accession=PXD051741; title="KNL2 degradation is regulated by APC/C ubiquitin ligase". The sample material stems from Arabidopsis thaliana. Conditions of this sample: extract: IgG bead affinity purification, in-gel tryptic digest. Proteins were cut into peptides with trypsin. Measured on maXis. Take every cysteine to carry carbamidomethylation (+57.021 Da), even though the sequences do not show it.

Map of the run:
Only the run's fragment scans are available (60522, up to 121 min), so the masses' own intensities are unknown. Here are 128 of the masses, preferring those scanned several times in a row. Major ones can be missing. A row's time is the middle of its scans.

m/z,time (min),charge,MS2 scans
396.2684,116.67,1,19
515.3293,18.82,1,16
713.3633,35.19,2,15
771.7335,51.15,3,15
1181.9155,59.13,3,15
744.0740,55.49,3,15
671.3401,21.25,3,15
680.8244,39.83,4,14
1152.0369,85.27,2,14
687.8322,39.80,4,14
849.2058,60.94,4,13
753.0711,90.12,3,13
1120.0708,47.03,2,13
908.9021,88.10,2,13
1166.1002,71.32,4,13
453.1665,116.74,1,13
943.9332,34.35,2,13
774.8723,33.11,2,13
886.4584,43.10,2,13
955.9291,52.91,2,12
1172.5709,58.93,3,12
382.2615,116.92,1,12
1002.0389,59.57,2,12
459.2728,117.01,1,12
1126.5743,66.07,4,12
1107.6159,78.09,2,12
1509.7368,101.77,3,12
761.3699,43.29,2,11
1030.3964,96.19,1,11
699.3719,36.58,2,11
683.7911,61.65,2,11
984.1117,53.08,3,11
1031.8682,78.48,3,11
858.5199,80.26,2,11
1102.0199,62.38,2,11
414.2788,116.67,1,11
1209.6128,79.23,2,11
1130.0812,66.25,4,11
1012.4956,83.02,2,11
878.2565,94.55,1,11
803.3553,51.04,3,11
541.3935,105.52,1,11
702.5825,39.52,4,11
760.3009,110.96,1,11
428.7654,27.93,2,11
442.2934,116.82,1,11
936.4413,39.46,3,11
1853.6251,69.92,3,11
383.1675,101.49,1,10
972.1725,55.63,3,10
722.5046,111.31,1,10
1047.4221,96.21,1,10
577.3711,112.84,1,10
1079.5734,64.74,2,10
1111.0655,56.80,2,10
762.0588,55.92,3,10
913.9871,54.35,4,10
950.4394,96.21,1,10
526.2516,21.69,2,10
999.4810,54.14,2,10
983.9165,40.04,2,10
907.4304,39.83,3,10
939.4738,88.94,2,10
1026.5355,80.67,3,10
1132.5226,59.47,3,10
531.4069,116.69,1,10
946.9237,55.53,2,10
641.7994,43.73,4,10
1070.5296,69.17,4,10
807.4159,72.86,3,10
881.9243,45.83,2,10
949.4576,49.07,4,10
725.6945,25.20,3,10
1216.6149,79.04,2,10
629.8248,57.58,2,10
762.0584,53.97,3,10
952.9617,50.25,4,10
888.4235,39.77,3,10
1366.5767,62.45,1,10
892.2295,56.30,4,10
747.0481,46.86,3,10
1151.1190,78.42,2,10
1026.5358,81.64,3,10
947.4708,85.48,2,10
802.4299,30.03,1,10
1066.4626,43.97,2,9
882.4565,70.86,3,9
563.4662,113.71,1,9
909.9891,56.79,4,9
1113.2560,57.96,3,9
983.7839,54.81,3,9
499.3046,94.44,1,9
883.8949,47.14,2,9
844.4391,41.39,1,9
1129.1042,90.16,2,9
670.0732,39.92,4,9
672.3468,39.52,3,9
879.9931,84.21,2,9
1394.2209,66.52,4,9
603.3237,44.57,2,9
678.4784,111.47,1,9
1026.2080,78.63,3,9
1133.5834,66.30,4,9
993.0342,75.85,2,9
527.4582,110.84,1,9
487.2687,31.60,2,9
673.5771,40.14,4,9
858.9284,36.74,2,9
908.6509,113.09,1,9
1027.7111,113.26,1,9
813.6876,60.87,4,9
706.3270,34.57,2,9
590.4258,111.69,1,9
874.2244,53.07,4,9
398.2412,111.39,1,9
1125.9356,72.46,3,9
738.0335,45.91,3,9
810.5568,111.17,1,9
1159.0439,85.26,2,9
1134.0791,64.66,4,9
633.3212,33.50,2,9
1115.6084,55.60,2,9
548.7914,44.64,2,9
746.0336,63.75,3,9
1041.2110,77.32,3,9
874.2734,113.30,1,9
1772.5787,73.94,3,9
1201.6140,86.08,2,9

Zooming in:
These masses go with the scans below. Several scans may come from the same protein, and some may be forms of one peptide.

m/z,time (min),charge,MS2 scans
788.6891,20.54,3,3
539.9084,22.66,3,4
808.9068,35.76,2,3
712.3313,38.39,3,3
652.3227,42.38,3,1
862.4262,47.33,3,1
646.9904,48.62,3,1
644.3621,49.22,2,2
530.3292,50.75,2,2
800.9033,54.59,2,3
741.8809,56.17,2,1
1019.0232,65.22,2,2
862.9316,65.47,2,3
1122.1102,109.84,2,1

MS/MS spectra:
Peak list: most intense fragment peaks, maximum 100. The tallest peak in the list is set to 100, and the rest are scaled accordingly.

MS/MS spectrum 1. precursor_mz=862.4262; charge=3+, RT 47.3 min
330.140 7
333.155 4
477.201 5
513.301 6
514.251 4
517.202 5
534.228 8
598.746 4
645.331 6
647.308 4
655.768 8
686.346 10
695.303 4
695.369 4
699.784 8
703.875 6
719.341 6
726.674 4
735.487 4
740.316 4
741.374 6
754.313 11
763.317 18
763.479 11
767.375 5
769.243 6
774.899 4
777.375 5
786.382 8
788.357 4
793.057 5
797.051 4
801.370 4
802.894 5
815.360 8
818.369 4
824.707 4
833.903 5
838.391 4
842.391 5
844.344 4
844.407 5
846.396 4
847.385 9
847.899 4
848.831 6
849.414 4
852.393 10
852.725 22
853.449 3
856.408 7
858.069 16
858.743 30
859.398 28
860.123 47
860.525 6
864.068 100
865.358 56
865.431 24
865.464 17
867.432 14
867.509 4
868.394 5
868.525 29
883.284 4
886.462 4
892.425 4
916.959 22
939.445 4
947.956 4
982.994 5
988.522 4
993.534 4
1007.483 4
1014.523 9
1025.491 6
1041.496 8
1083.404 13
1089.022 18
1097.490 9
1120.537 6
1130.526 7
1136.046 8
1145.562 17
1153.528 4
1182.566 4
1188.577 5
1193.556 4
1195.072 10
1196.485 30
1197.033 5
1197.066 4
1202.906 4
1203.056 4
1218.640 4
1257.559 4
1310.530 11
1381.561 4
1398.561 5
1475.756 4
Peak labels: y9 at 988.522, y14 2+ at 786.382, b6 at 686.346, b8 +SL at 886.462, b9 +Q at 1014.523, b20 2+ at 1136.046, y14-H2O 2+ at 777.375
Plausible peptides: {"TDRVDVSLQPEELDAM[+15.9949]ENVLPAK": 0.60}

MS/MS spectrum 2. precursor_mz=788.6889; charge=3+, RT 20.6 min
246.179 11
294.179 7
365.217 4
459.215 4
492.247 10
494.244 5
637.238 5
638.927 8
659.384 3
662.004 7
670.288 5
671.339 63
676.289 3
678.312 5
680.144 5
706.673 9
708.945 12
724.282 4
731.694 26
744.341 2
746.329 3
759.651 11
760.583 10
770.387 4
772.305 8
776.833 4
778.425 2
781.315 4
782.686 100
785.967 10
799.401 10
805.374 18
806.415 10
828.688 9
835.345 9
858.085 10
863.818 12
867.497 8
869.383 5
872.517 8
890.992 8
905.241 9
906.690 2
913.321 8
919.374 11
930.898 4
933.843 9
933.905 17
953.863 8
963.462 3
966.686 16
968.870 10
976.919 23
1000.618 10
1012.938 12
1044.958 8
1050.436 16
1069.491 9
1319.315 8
Peak labels: y2 +VK at 246.179, y8 at 963.462, y15 2+ at 869.383, y16 2+ +E at 933.905, y18 2+ +AS at 1012.938, y19 2+ +L at 1069.491, precursor-H2O 3+ at 782.686
Plausible peptides: {"EPLASEEDGTKDESEEKEDVK": 0.90}

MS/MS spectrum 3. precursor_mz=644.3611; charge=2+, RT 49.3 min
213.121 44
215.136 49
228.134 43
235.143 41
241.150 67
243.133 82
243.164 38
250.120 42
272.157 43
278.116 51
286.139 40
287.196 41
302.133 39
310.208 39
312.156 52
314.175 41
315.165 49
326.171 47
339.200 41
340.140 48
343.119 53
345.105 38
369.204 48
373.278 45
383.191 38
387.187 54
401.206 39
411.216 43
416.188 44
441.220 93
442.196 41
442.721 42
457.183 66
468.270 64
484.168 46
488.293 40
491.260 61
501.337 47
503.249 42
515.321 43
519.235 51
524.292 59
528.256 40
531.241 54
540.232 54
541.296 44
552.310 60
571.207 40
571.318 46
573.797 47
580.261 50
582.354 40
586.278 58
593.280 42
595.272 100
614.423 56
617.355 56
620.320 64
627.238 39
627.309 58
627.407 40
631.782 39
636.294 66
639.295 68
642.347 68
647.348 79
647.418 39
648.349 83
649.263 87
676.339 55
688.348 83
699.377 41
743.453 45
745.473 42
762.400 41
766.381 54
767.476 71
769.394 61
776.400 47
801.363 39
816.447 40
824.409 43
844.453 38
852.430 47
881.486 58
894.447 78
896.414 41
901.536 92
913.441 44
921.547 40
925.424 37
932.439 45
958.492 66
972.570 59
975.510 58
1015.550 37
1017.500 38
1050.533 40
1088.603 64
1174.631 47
Peak labels: y3 +ILK at 373.278, y5 +AG at 501.337, y6 +I at 614.423, y9 +SAE at 901.536, y10 +A at 972.570, y12 +SD at 1174.631, b4 at 387.187
Plausible peptides: {"LSDASAEIAGILK": 0.90}

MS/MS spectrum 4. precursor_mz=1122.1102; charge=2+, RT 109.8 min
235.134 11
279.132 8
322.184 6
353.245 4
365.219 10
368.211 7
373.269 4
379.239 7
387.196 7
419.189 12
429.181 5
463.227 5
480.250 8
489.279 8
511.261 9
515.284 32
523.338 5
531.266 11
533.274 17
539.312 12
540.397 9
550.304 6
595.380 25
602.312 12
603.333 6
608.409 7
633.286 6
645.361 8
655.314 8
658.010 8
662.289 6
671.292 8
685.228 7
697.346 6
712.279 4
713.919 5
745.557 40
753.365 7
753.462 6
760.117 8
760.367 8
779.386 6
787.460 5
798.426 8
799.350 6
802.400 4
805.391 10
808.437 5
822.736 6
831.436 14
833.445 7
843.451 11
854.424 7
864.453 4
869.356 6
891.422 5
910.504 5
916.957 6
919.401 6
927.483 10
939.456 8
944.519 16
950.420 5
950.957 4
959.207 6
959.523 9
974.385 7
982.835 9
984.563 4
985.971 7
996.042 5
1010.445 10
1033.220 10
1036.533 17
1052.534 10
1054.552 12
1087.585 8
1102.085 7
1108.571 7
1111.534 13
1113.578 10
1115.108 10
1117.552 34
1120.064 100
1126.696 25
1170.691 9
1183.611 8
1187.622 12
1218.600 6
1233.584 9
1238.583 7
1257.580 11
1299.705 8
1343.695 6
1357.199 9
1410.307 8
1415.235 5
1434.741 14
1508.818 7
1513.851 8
Peak labels: y3 +DER at 419.189, y5 +LL at 645.361, y6 +W at 831.436, y7 +L at 944.519, y9 +LL at 1170.691, y12 +ITE at 1513.851, b8 at 843.451, b12 at 1299.705
Plausible peptides: {"EGTLESLITELLLWLLDER": 0.90}

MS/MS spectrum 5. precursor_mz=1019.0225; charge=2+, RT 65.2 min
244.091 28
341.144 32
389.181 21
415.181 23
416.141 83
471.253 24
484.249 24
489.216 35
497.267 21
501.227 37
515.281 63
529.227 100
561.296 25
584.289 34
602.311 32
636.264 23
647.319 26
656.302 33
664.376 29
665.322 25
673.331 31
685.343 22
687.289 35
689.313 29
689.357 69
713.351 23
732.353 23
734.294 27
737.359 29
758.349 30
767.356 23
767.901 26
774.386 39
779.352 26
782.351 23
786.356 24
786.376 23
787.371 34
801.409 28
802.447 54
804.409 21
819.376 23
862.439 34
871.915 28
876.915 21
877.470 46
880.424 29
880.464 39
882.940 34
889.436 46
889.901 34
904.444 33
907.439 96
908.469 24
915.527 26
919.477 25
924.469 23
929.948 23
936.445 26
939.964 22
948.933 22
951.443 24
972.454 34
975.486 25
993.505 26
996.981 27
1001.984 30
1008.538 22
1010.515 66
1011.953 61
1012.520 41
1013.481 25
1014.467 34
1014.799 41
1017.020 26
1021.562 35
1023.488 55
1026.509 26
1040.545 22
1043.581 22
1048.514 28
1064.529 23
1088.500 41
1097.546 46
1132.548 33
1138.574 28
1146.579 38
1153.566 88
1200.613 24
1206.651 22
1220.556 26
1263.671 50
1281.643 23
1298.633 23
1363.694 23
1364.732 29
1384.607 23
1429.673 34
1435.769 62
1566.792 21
Peak labels: y4 at 561.296, y6 +GA at 689.357, y7 +L at 802.447, y8 +I at 915.527, y9 +Q at 1043.581, y10 +Y at 1206.651, y11 +G at 1263.671, y12 +T at 1364.732, y13 +A at 1435.769, y14 +M at 1566.792, b5 at 471.253, b7 +MA at 673.331, b8 +T at 774.386, y16-NH3 2+ at 882.940, b6-H2O at 584.289, b7-NH3 at 656.302, precursor-NH3 2+ at 1010.515
Plausible peptides: {"AALNTMATGYQILGADIWK": 0.99}

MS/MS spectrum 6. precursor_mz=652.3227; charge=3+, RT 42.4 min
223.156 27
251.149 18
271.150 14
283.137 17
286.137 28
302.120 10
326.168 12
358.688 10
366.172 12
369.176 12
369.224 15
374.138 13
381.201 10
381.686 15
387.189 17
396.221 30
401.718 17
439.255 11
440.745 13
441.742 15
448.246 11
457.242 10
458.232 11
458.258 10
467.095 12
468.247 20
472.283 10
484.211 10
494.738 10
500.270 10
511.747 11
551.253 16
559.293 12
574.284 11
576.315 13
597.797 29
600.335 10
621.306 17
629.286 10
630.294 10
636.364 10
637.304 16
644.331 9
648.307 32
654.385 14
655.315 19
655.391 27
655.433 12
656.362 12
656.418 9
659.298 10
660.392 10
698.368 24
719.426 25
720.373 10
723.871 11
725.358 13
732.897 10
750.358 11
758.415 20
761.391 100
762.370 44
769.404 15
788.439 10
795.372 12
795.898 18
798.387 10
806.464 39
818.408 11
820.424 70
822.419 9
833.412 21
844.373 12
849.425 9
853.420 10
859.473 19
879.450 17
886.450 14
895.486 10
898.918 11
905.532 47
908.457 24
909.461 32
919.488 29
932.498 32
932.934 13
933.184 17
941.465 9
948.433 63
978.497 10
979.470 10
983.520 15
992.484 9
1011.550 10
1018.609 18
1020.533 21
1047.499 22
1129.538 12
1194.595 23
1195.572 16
Peak labels: y6 at 762.370, y6 2+ at 381.686, y7 +A at 833.412, y8 +D at 948.433, y9 +V at 1047.499, y10 2+ +F at 597.797, b6 at 648.307, b7 +L at 761.391, b7 2+ at 381.201, b8 +F at 908.457, y6-CH4SO at 698.368, y7-CH4SO at 769.404, y14-H2O 2+ at 795.372, b6-H2O at 630.294, b12-NH3 2+ at 637.304, int(VDA) at 286.137, int(PEM[+15.9949]) at 374.138
Plausible peptides: {"LPHGDQLFVDAPEM[+15.9949]IEK": 0.90}

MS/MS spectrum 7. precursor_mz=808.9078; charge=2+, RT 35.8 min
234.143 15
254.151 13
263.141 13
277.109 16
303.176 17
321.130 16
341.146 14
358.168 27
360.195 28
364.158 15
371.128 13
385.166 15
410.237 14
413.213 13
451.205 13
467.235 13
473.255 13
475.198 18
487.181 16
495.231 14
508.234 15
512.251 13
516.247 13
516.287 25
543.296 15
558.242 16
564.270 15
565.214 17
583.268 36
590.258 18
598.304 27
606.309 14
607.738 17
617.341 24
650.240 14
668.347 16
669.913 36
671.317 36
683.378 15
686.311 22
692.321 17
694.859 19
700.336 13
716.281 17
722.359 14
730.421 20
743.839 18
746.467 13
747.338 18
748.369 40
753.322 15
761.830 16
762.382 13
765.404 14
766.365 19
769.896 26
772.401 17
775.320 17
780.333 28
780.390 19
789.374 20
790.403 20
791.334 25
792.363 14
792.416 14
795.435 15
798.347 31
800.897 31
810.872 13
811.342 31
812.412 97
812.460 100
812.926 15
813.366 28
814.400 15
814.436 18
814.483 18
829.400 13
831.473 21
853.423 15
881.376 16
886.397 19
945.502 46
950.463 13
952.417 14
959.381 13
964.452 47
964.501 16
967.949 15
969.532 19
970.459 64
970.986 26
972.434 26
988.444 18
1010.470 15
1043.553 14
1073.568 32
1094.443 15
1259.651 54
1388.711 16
Peak labels: y2 +QR at 303.176, y3 +G at 360.195, y5 +GV at 516.287, y6 +T at 617.341, y7 +I at 730.421, y8 +T at 831.473, y9 +N at 945.502, y9 2+ at 473.255, y10 +Q at 1073.568, y11 +W at 1259.651, b3 +TQQ at 358.168, y8-NH3 at 814.436, b3-NH3 at 341.146
Plausible peptides: {"TQQWQNTITGVGQR": 0.99}

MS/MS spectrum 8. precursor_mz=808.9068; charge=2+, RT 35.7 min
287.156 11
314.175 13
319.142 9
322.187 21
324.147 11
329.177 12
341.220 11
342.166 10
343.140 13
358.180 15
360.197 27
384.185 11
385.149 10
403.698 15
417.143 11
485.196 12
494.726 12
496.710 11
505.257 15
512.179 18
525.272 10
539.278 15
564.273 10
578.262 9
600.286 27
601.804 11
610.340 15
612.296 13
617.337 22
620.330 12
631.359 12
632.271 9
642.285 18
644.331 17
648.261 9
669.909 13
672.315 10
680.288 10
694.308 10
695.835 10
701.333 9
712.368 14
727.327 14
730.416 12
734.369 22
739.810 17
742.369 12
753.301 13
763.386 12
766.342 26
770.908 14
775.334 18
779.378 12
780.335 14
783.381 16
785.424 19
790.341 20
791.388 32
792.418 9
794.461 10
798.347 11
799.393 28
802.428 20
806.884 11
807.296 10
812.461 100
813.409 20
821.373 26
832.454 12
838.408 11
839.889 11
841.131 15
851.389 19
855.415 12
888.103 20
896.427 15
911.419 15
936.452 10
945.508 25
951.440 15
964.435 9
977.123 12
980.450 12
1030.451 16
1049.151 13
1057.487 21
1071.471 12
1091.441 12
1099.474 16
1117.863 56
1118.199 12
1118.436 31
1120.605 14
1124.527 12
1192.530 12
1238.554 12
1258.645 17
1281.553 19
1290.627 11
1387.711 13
The same precursor as scan 7 and at about the same time. Recurring here: scan 7's y3, y6, y7 and y9.
Peak labels: y3 +GQR at 360.197, y6 +TGV at 617.337, y7 +I at 730.416, y9 +NT at 945.508, y12 +QWQ at 1387.711, b5 at 672.315
Plausible peptides: {"TQQWQNTITGVGQR": 0.90}

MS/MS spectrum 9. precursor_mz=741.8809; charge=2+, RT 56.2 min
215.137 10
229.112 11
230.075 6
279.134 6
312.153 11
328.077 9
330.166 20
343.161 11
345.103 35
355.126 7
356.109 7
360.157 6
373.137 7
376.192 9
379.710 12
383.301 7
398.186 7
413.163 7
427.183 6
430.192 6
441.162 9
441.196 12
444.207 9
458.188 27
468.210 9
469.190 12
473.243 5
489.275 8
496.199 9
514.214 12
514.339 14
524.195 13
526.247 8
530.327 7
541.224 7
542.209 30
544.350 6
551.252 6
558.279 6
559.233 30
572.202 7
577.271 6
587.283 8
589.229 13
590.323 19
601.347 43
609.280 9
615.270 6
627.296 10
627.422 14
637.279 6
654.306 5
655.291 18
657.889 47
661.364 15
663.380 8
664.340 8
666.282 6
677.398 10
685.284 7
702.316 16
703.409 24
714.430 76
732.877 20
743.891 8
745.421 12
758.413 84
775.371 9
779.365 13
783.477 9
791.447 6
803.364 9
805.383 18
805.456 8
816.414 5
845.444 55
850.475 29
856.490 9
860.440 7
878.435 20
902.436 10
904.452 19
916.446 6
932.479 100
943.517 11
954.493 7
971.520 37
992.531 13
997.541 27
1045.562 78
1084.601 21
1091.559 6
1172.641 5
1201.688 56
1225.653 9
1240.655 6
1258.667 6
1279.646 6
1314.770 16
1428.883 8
Peak labels: y6 at 703.409, y7 +F at 850.475, y8 +F at 997.541, y10 +DL at 1225.653, b3 +QED at 373.137, b3-H2O at 355.126, b3-NH3 at 356.109, b4-H2O at 468.210, b4-NH3 at 469.190, b5-H2O at 615.270, precursor-H2O 2+ at 732.877
Plausible peptides: {"QEDLFFSQLTVR": 0.90}

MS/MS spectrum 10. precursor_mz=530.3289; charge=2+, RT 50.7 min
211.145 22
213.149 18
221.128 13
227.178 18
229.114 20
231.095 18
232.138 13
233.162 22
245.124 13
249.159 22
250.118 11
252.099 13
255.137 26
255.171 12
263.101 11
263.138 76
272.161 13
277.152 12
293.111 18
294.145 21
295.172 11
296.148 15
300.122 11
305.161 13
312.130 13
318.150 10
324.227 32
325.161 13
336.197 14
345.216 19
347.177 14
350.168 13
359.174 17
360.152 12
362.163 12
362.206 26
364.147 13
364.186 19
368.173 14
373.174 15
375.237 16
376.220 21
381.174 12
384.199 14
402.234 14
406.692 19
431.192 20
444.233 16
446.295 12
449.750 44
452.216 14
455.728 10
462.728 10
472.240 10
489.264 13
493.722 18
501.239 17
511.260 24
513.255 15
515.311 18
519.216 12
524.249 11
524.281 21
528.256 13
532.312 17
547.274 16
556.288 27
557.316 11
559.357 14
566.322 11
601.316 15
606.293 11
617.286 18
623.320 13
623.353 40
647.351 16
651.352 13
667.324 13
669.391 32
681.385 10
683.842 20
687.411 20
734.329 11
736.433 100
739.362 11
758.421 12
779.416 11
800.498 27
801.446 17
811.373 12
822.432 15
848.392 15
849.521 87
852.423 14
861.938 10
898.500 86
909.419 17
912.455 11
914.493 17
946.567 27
Peak labels: y4 at 524.281, y5 +V at 623.353, y6 +L at 736.433, y7 +L at 849.521, y8 +P at 946.567, b2 +LP at 211.145, b3 +L at 324.227, y2-NH3 at 245.124
Plausible peptides: {"LPLLVYVSR": 0.70}

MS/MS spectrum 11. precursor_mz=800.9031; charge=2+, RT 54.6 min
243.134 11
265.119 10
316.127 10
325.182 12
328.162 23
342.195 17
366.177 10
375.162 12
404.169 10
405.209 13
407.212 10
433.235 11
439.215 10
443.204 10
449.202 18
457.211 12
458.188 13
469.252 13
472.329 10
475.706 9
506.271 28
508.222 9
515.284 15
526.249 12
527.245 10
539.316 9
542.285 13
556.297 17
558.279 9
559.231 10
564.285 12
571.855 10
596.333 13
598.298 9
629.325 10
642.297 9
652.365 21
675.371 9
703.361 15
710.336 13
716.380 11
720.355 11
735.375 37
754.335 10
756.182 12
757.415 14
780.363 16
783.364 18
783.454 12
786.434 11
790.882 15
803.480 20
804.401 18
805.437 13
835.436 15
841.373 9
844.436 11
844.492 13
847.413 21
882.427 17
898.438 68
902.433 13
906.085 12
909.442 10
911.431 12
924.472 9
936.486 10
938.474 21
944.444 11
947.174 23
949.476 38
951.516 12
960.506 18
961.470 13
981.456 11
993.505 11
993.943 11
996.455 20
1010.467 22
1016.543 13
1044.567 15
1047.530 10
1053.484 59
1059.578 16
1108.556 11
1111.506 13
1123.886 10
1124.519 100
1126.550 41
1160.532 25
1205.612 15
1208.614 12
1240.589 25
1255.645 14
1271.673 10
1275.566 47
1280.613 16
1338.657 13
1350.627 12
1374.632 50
Peak labels: y4 at 506.271, y7 +SAA at 735.375, y8 +Y at 898.438, y10 +DF at 1160.532, y11 +D at 1275.566, y12 +V at 1374.632, b5 at 556.297, b6 +F at 703.361, b11-H2O at 1240.589, a6 at 675.371
Plausible peptides: {"LIVDDFYSAAYAPR": 0.99}

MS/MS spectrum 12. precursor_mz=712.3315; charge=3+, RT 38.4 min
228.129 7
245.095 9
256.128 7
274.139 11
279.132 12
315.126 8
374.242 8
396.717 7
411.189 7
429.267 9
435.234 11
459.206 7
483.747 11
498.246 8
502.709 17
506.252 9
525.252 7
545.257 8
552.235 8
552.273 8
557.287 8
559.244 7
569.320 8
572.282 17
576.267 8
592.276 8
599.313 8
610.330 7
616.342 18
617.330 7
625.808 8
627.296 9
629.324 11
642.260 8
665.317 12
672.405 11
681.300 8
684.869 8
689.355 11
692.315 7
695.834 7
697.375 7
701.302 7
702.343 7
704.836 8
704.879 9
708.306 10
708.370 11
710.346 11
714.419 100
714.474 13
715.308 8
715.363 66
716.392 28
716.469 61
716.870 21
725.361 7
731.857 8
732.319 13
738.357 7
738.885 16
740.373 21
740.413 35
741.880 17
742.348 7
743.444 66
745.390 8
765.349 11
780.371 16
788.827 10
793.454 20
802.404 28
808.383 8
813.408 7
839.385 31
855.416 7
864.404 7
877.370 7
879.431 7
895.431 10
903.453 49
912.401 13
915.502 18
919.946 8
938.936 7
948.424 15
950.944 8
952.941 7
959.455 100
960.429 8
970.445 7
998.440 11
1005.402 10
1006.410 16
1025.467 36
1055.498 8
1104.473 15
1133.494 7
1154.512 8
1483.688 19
Peak labels: y5 at 616.342, y6 +E at 745.390, y7 +G at 802.404, y8 +T at 903.453, b5 at 642.260, b8 +TFD at 1005.402, b9 +V at 1104.473, y5-NH3 at 599.313, y10-NH3 2+ at 557.287, y13-H2O 2+ at 738.357, b2-H2O at 245.095
Plausible peptides: {"FDHQNTFDVQTGEQALER": 0.90}

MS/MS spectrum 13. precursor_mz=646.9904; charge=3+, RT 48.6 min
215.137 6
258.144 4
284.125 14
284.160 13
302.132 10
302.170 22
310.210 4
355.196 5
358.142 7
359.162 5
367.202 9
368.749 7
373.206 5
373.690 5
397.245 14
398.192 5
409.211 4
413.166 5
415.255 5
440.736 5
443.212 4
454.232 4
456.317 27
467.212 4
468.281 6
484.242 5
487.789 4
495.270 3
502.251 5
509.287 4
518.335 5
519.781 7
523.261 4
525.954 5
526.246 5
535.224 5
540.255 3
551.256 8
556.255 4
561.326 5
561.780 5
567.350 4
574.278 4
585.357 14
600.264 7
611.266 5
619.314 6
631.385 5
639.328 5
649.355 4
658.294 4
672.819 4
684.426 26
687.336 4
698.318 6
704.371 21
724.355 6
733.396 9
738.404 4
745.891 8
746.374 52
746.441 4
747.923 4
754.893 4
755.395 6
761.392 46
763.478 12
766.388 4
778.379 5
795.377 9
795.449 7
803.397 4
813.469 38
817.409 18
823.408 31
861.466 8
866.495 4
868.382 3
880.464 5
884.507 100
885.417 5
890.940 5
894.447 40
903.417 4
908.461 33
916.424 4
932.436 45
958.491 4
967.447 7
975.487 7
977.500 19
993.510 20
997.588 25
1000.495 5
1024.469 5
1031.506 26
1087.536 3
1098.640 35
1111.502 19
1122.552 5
Compared with scan 6, this peptide measures about 16.00 Da lighter. Shared peaks include scan 6's b7 and b8. Shifted by that mass, divided by the ion's charge: that scan's y6 to 746.374, y6 2+ to 373.690, y7 to 817.409, y8 to 932.436, y9 to 1031.506.
Peak labels: y6 at 746.374, y6 2+ at 373.690, y7 +A at 817.409, y7 2+ at 409.211, y8 +D at 932.436, y9 +V at 1031.506, b7 at 761.392, b8 +F at 908.461, b10 +VD at 1122.552, b10 2+ at 561.780, y2-H2O at 258.144, b15-H2O 2+ at 823.408, a7 at 733.396, a8 at 880.464, int(DAP) at 284.125, int(PEM) at 358.142, int(DAPE) at 413.166, int(PHGDQ) at 535.224, int(PEMIE) at 600.264
Plausible peptides: {"LPHGDQLFVDAPEMIEK": 0.90}
Likely interfering peptide: DSVVAGFQWASK [z=2] - b3 at 302.132, y5 at 619.314, y6 at 766.388, y8 at 894.447, y9 at 993.510

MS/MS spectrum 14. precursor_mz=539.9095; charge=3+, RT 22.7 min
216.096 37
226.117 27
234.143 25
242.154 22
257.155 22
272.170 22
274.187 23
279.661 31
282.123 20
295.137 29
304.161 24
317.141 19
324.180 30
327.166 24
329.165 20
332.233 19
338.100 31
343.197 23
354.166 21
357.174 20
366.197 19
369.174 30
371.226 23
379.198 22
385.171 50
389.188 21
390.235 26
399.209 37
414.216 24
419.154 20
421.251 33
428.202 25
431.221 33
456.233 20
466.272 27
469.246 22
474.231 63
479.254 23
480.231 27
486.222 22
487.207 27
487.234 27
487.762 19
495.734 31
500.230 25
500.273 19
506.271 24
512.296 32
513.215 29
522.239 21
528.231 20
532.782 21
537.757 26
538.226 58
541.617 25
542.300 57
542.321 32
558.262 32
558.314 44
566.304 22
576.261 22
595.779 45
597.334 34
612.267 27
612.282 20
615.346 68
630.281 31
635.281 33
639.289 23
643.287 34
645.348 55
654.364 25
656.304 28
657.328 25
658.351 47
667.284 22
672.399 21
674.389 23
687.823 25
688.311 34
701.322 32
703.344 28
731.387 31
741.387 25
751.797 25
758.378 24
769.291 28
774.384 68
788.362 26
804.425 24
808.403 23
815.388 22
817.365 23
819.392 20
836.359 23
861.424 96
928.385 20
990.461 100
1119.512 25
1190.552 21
Peak labels: y2 +VR at 274.187, y3 +F at 421.251, y4 +H at 558.314, y4 2+ at 279.661, y5 +S at 645.348, y6 +E at 774.384, y7 +S at 861.424, y7 2+ at 431.221, y8 +E at 990.461, y8 2+ at 495.734, y9 +E at 1119.512, y10 +A at 1190.552, y10 2+ at 595.779, y11 2+ +S at 639.289, y12 2+ +P at 687.823, y11-H2O 2+ at 630.281, a2 at 216.096, int(EPSA) at 385.171
Plausible peptides: {"NEPSAEESESHFVR": 0.99}

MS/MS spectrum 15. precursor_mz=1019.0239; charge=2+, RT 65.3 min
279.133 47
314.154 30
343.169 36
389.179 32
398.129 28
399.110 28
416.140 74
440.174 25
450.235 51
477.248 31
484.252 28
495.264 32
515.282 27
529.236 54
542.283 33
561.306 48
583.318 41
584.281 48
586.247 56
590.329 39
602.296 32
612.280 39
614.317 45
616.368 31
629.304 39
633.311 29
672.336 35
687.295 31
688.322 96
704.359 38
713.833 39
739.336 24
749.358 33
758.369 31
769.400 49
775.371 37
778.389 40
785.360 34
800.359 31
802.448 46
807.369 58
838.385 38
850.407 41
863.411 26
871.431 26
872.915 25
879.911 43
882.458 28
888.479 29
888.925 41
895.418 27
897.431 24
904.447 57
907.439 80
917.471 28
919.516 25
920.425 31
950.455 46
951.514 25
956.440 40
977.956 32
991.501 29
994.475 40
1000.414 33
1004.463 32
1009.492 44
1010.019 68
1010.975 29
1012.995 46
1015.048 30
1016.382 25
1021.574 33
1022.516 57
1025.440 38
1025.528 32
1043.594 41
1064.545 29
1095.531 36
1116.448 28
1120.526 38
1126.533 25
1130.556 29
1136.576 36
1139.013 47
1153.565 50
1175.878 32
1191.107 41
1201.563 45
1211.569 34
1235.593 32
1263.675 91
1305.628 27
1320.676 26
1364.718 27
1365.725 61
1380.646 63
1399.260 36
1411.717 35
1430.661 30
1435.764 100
The same precursor as scan 5 and at about the same time. Recurring here: that scan's y4, y7, y9, y11, y12 and y13.
Peak labels: y4 at 561.306, y7 +LGA at 802.448, y9 +QI at 1043.594, y11 +GY at 1263.675, y12 +T at 1364.718, y13 +A at 1435.764, b6 at 602.296, b10 at 994.475, y6-NH3 at 672.336, y16-H2O 2+ at 882.458, b6-H2O at 584.281, precursor-H2O 2+ at 1010.019
Plausible peptides: {"AALNTMATGYQILGADIWK": 0.90}

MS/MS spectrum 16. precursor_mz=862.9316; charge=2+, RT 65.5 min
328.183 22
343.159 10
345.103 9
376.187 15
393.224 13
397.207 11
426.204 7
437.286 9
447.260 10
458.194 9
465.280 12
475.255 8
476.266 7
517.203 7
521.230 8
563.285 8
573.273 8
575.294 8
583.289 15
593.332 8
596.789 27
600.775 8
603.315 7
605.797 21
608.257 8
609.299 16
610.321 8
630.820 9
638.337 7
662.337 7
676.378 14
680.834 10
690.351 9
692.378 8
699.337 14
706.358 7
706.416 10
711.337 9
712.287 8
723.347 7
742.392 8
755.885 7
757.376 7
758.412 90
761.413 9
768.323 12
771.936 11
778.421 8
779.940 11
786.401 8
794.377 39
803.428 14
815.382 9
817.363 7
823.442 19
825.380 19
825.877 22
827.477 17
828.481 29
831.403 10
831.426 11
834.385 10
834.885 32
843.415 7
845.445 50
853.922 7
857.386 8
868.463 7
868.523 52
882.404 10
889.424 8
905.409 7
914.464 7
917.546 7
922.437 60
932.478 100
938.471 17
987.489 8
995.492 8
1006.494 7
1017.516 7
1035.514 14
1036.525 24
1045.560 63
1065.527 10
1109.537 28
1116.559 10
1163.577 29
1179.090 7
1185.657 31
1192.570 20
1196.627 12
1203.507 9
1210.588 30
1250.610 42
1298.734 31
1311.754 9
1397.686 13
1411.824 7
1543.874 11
Peak labels: y3 +AFR at 393.224, y5 +SE at 609.299, y7 +NA at 794.377, y8 +Q at 922.437, y9 +L at 1035.514, y10 +Q at 1163.577, y11 +S at 1250.610, y12 +F at 1397.686, y12 2+ at 699.337, y13 2+ +I at 755.885, b3 +VDI at 328.183, b4 +F at 475.255, b6 +SQ at 690.351, b7 +L at 803.428, b10 +QNA at 1116.559, y8-NH3 at 905.409, y9-H2O at 1017.516, b7-NH3 at 786.401, b8-NH3 at 914.464, a4 at 447.260, precursor-H2O 2+ at 853.922, int(DIF) at 376.187
Plausible peptides: {"VDIFSQLQNASEAFR": 0.99}

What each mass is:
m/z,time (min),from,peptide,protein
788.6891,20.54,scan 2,EPLASEEDGTKDESEEKEDVK,Proline-rich spliceosome-associated (PSP) family protein (A0A1P8B4Y6)
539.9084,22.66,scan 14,NEPSAEESESHFVR,DDB1B
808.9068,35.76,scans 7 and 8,TQQWQNTITGVGQR,hypothetical protein (A0A384KT86)
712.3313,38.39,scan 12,FDHQNTFDVQTGEQALER,ABCG7
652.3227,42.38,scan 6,LPHGDQLFVDAPEM[+15.9949]IEK,At4g31490
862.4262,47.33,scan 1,TDRVDVSLQPEELDAM[+15.9949]ENVLPAK (uncertain),"Proline-rich spliceosome-associated (PSP) family protein (A0A1P8B4Y6), if the peptide is right"
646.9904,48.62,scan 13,LPHGDQLFVDAPEMIEK,At4g31490
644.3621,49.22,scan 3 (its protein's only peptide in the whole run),LSDASAEIAGILK,At5g61990 (rests on one peptide)
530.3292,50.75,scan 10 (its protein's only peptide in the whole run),LPLLVYVSR (uncertain),"CSLD2 (or a close relative), if the peptide is right (rests on one peptide)"
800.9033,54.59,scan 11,LIVDDFYSAAYAPR,hypothetical protein (A0A384KT86)
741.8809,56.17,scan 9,QEDLFFSQLTVR,ABCG7
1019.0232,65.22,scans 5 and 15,AALNTMATGYQILGADIWK,MOR1
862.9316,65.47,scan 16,VDIFSQLQNASEAFR,MOR1
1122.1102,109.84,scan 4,EGTLESLITELLLWLLDER,MOR1

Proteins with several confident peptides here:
- Scans 4, 5, 15 and 16: 3 peptides of Protein MOR1 (MOR1, Q94FN2). These scans cover residues 1351-1369, 1559-1577 and 1809-1823 of its 1978 residues.
- Scans 7, 8 and 11: 2 peptides of hypothetical protein (At3g05850, A0A384KT86). These scans cover residues 196-209 and 507-520 of its 777 residues.
- Scans 9 and 12: 2 peptides of ABC transporter G family member 7 (ABCG7, Q9ZU35). These scans cover residues 156-167 and 608-625 of its 725 residues.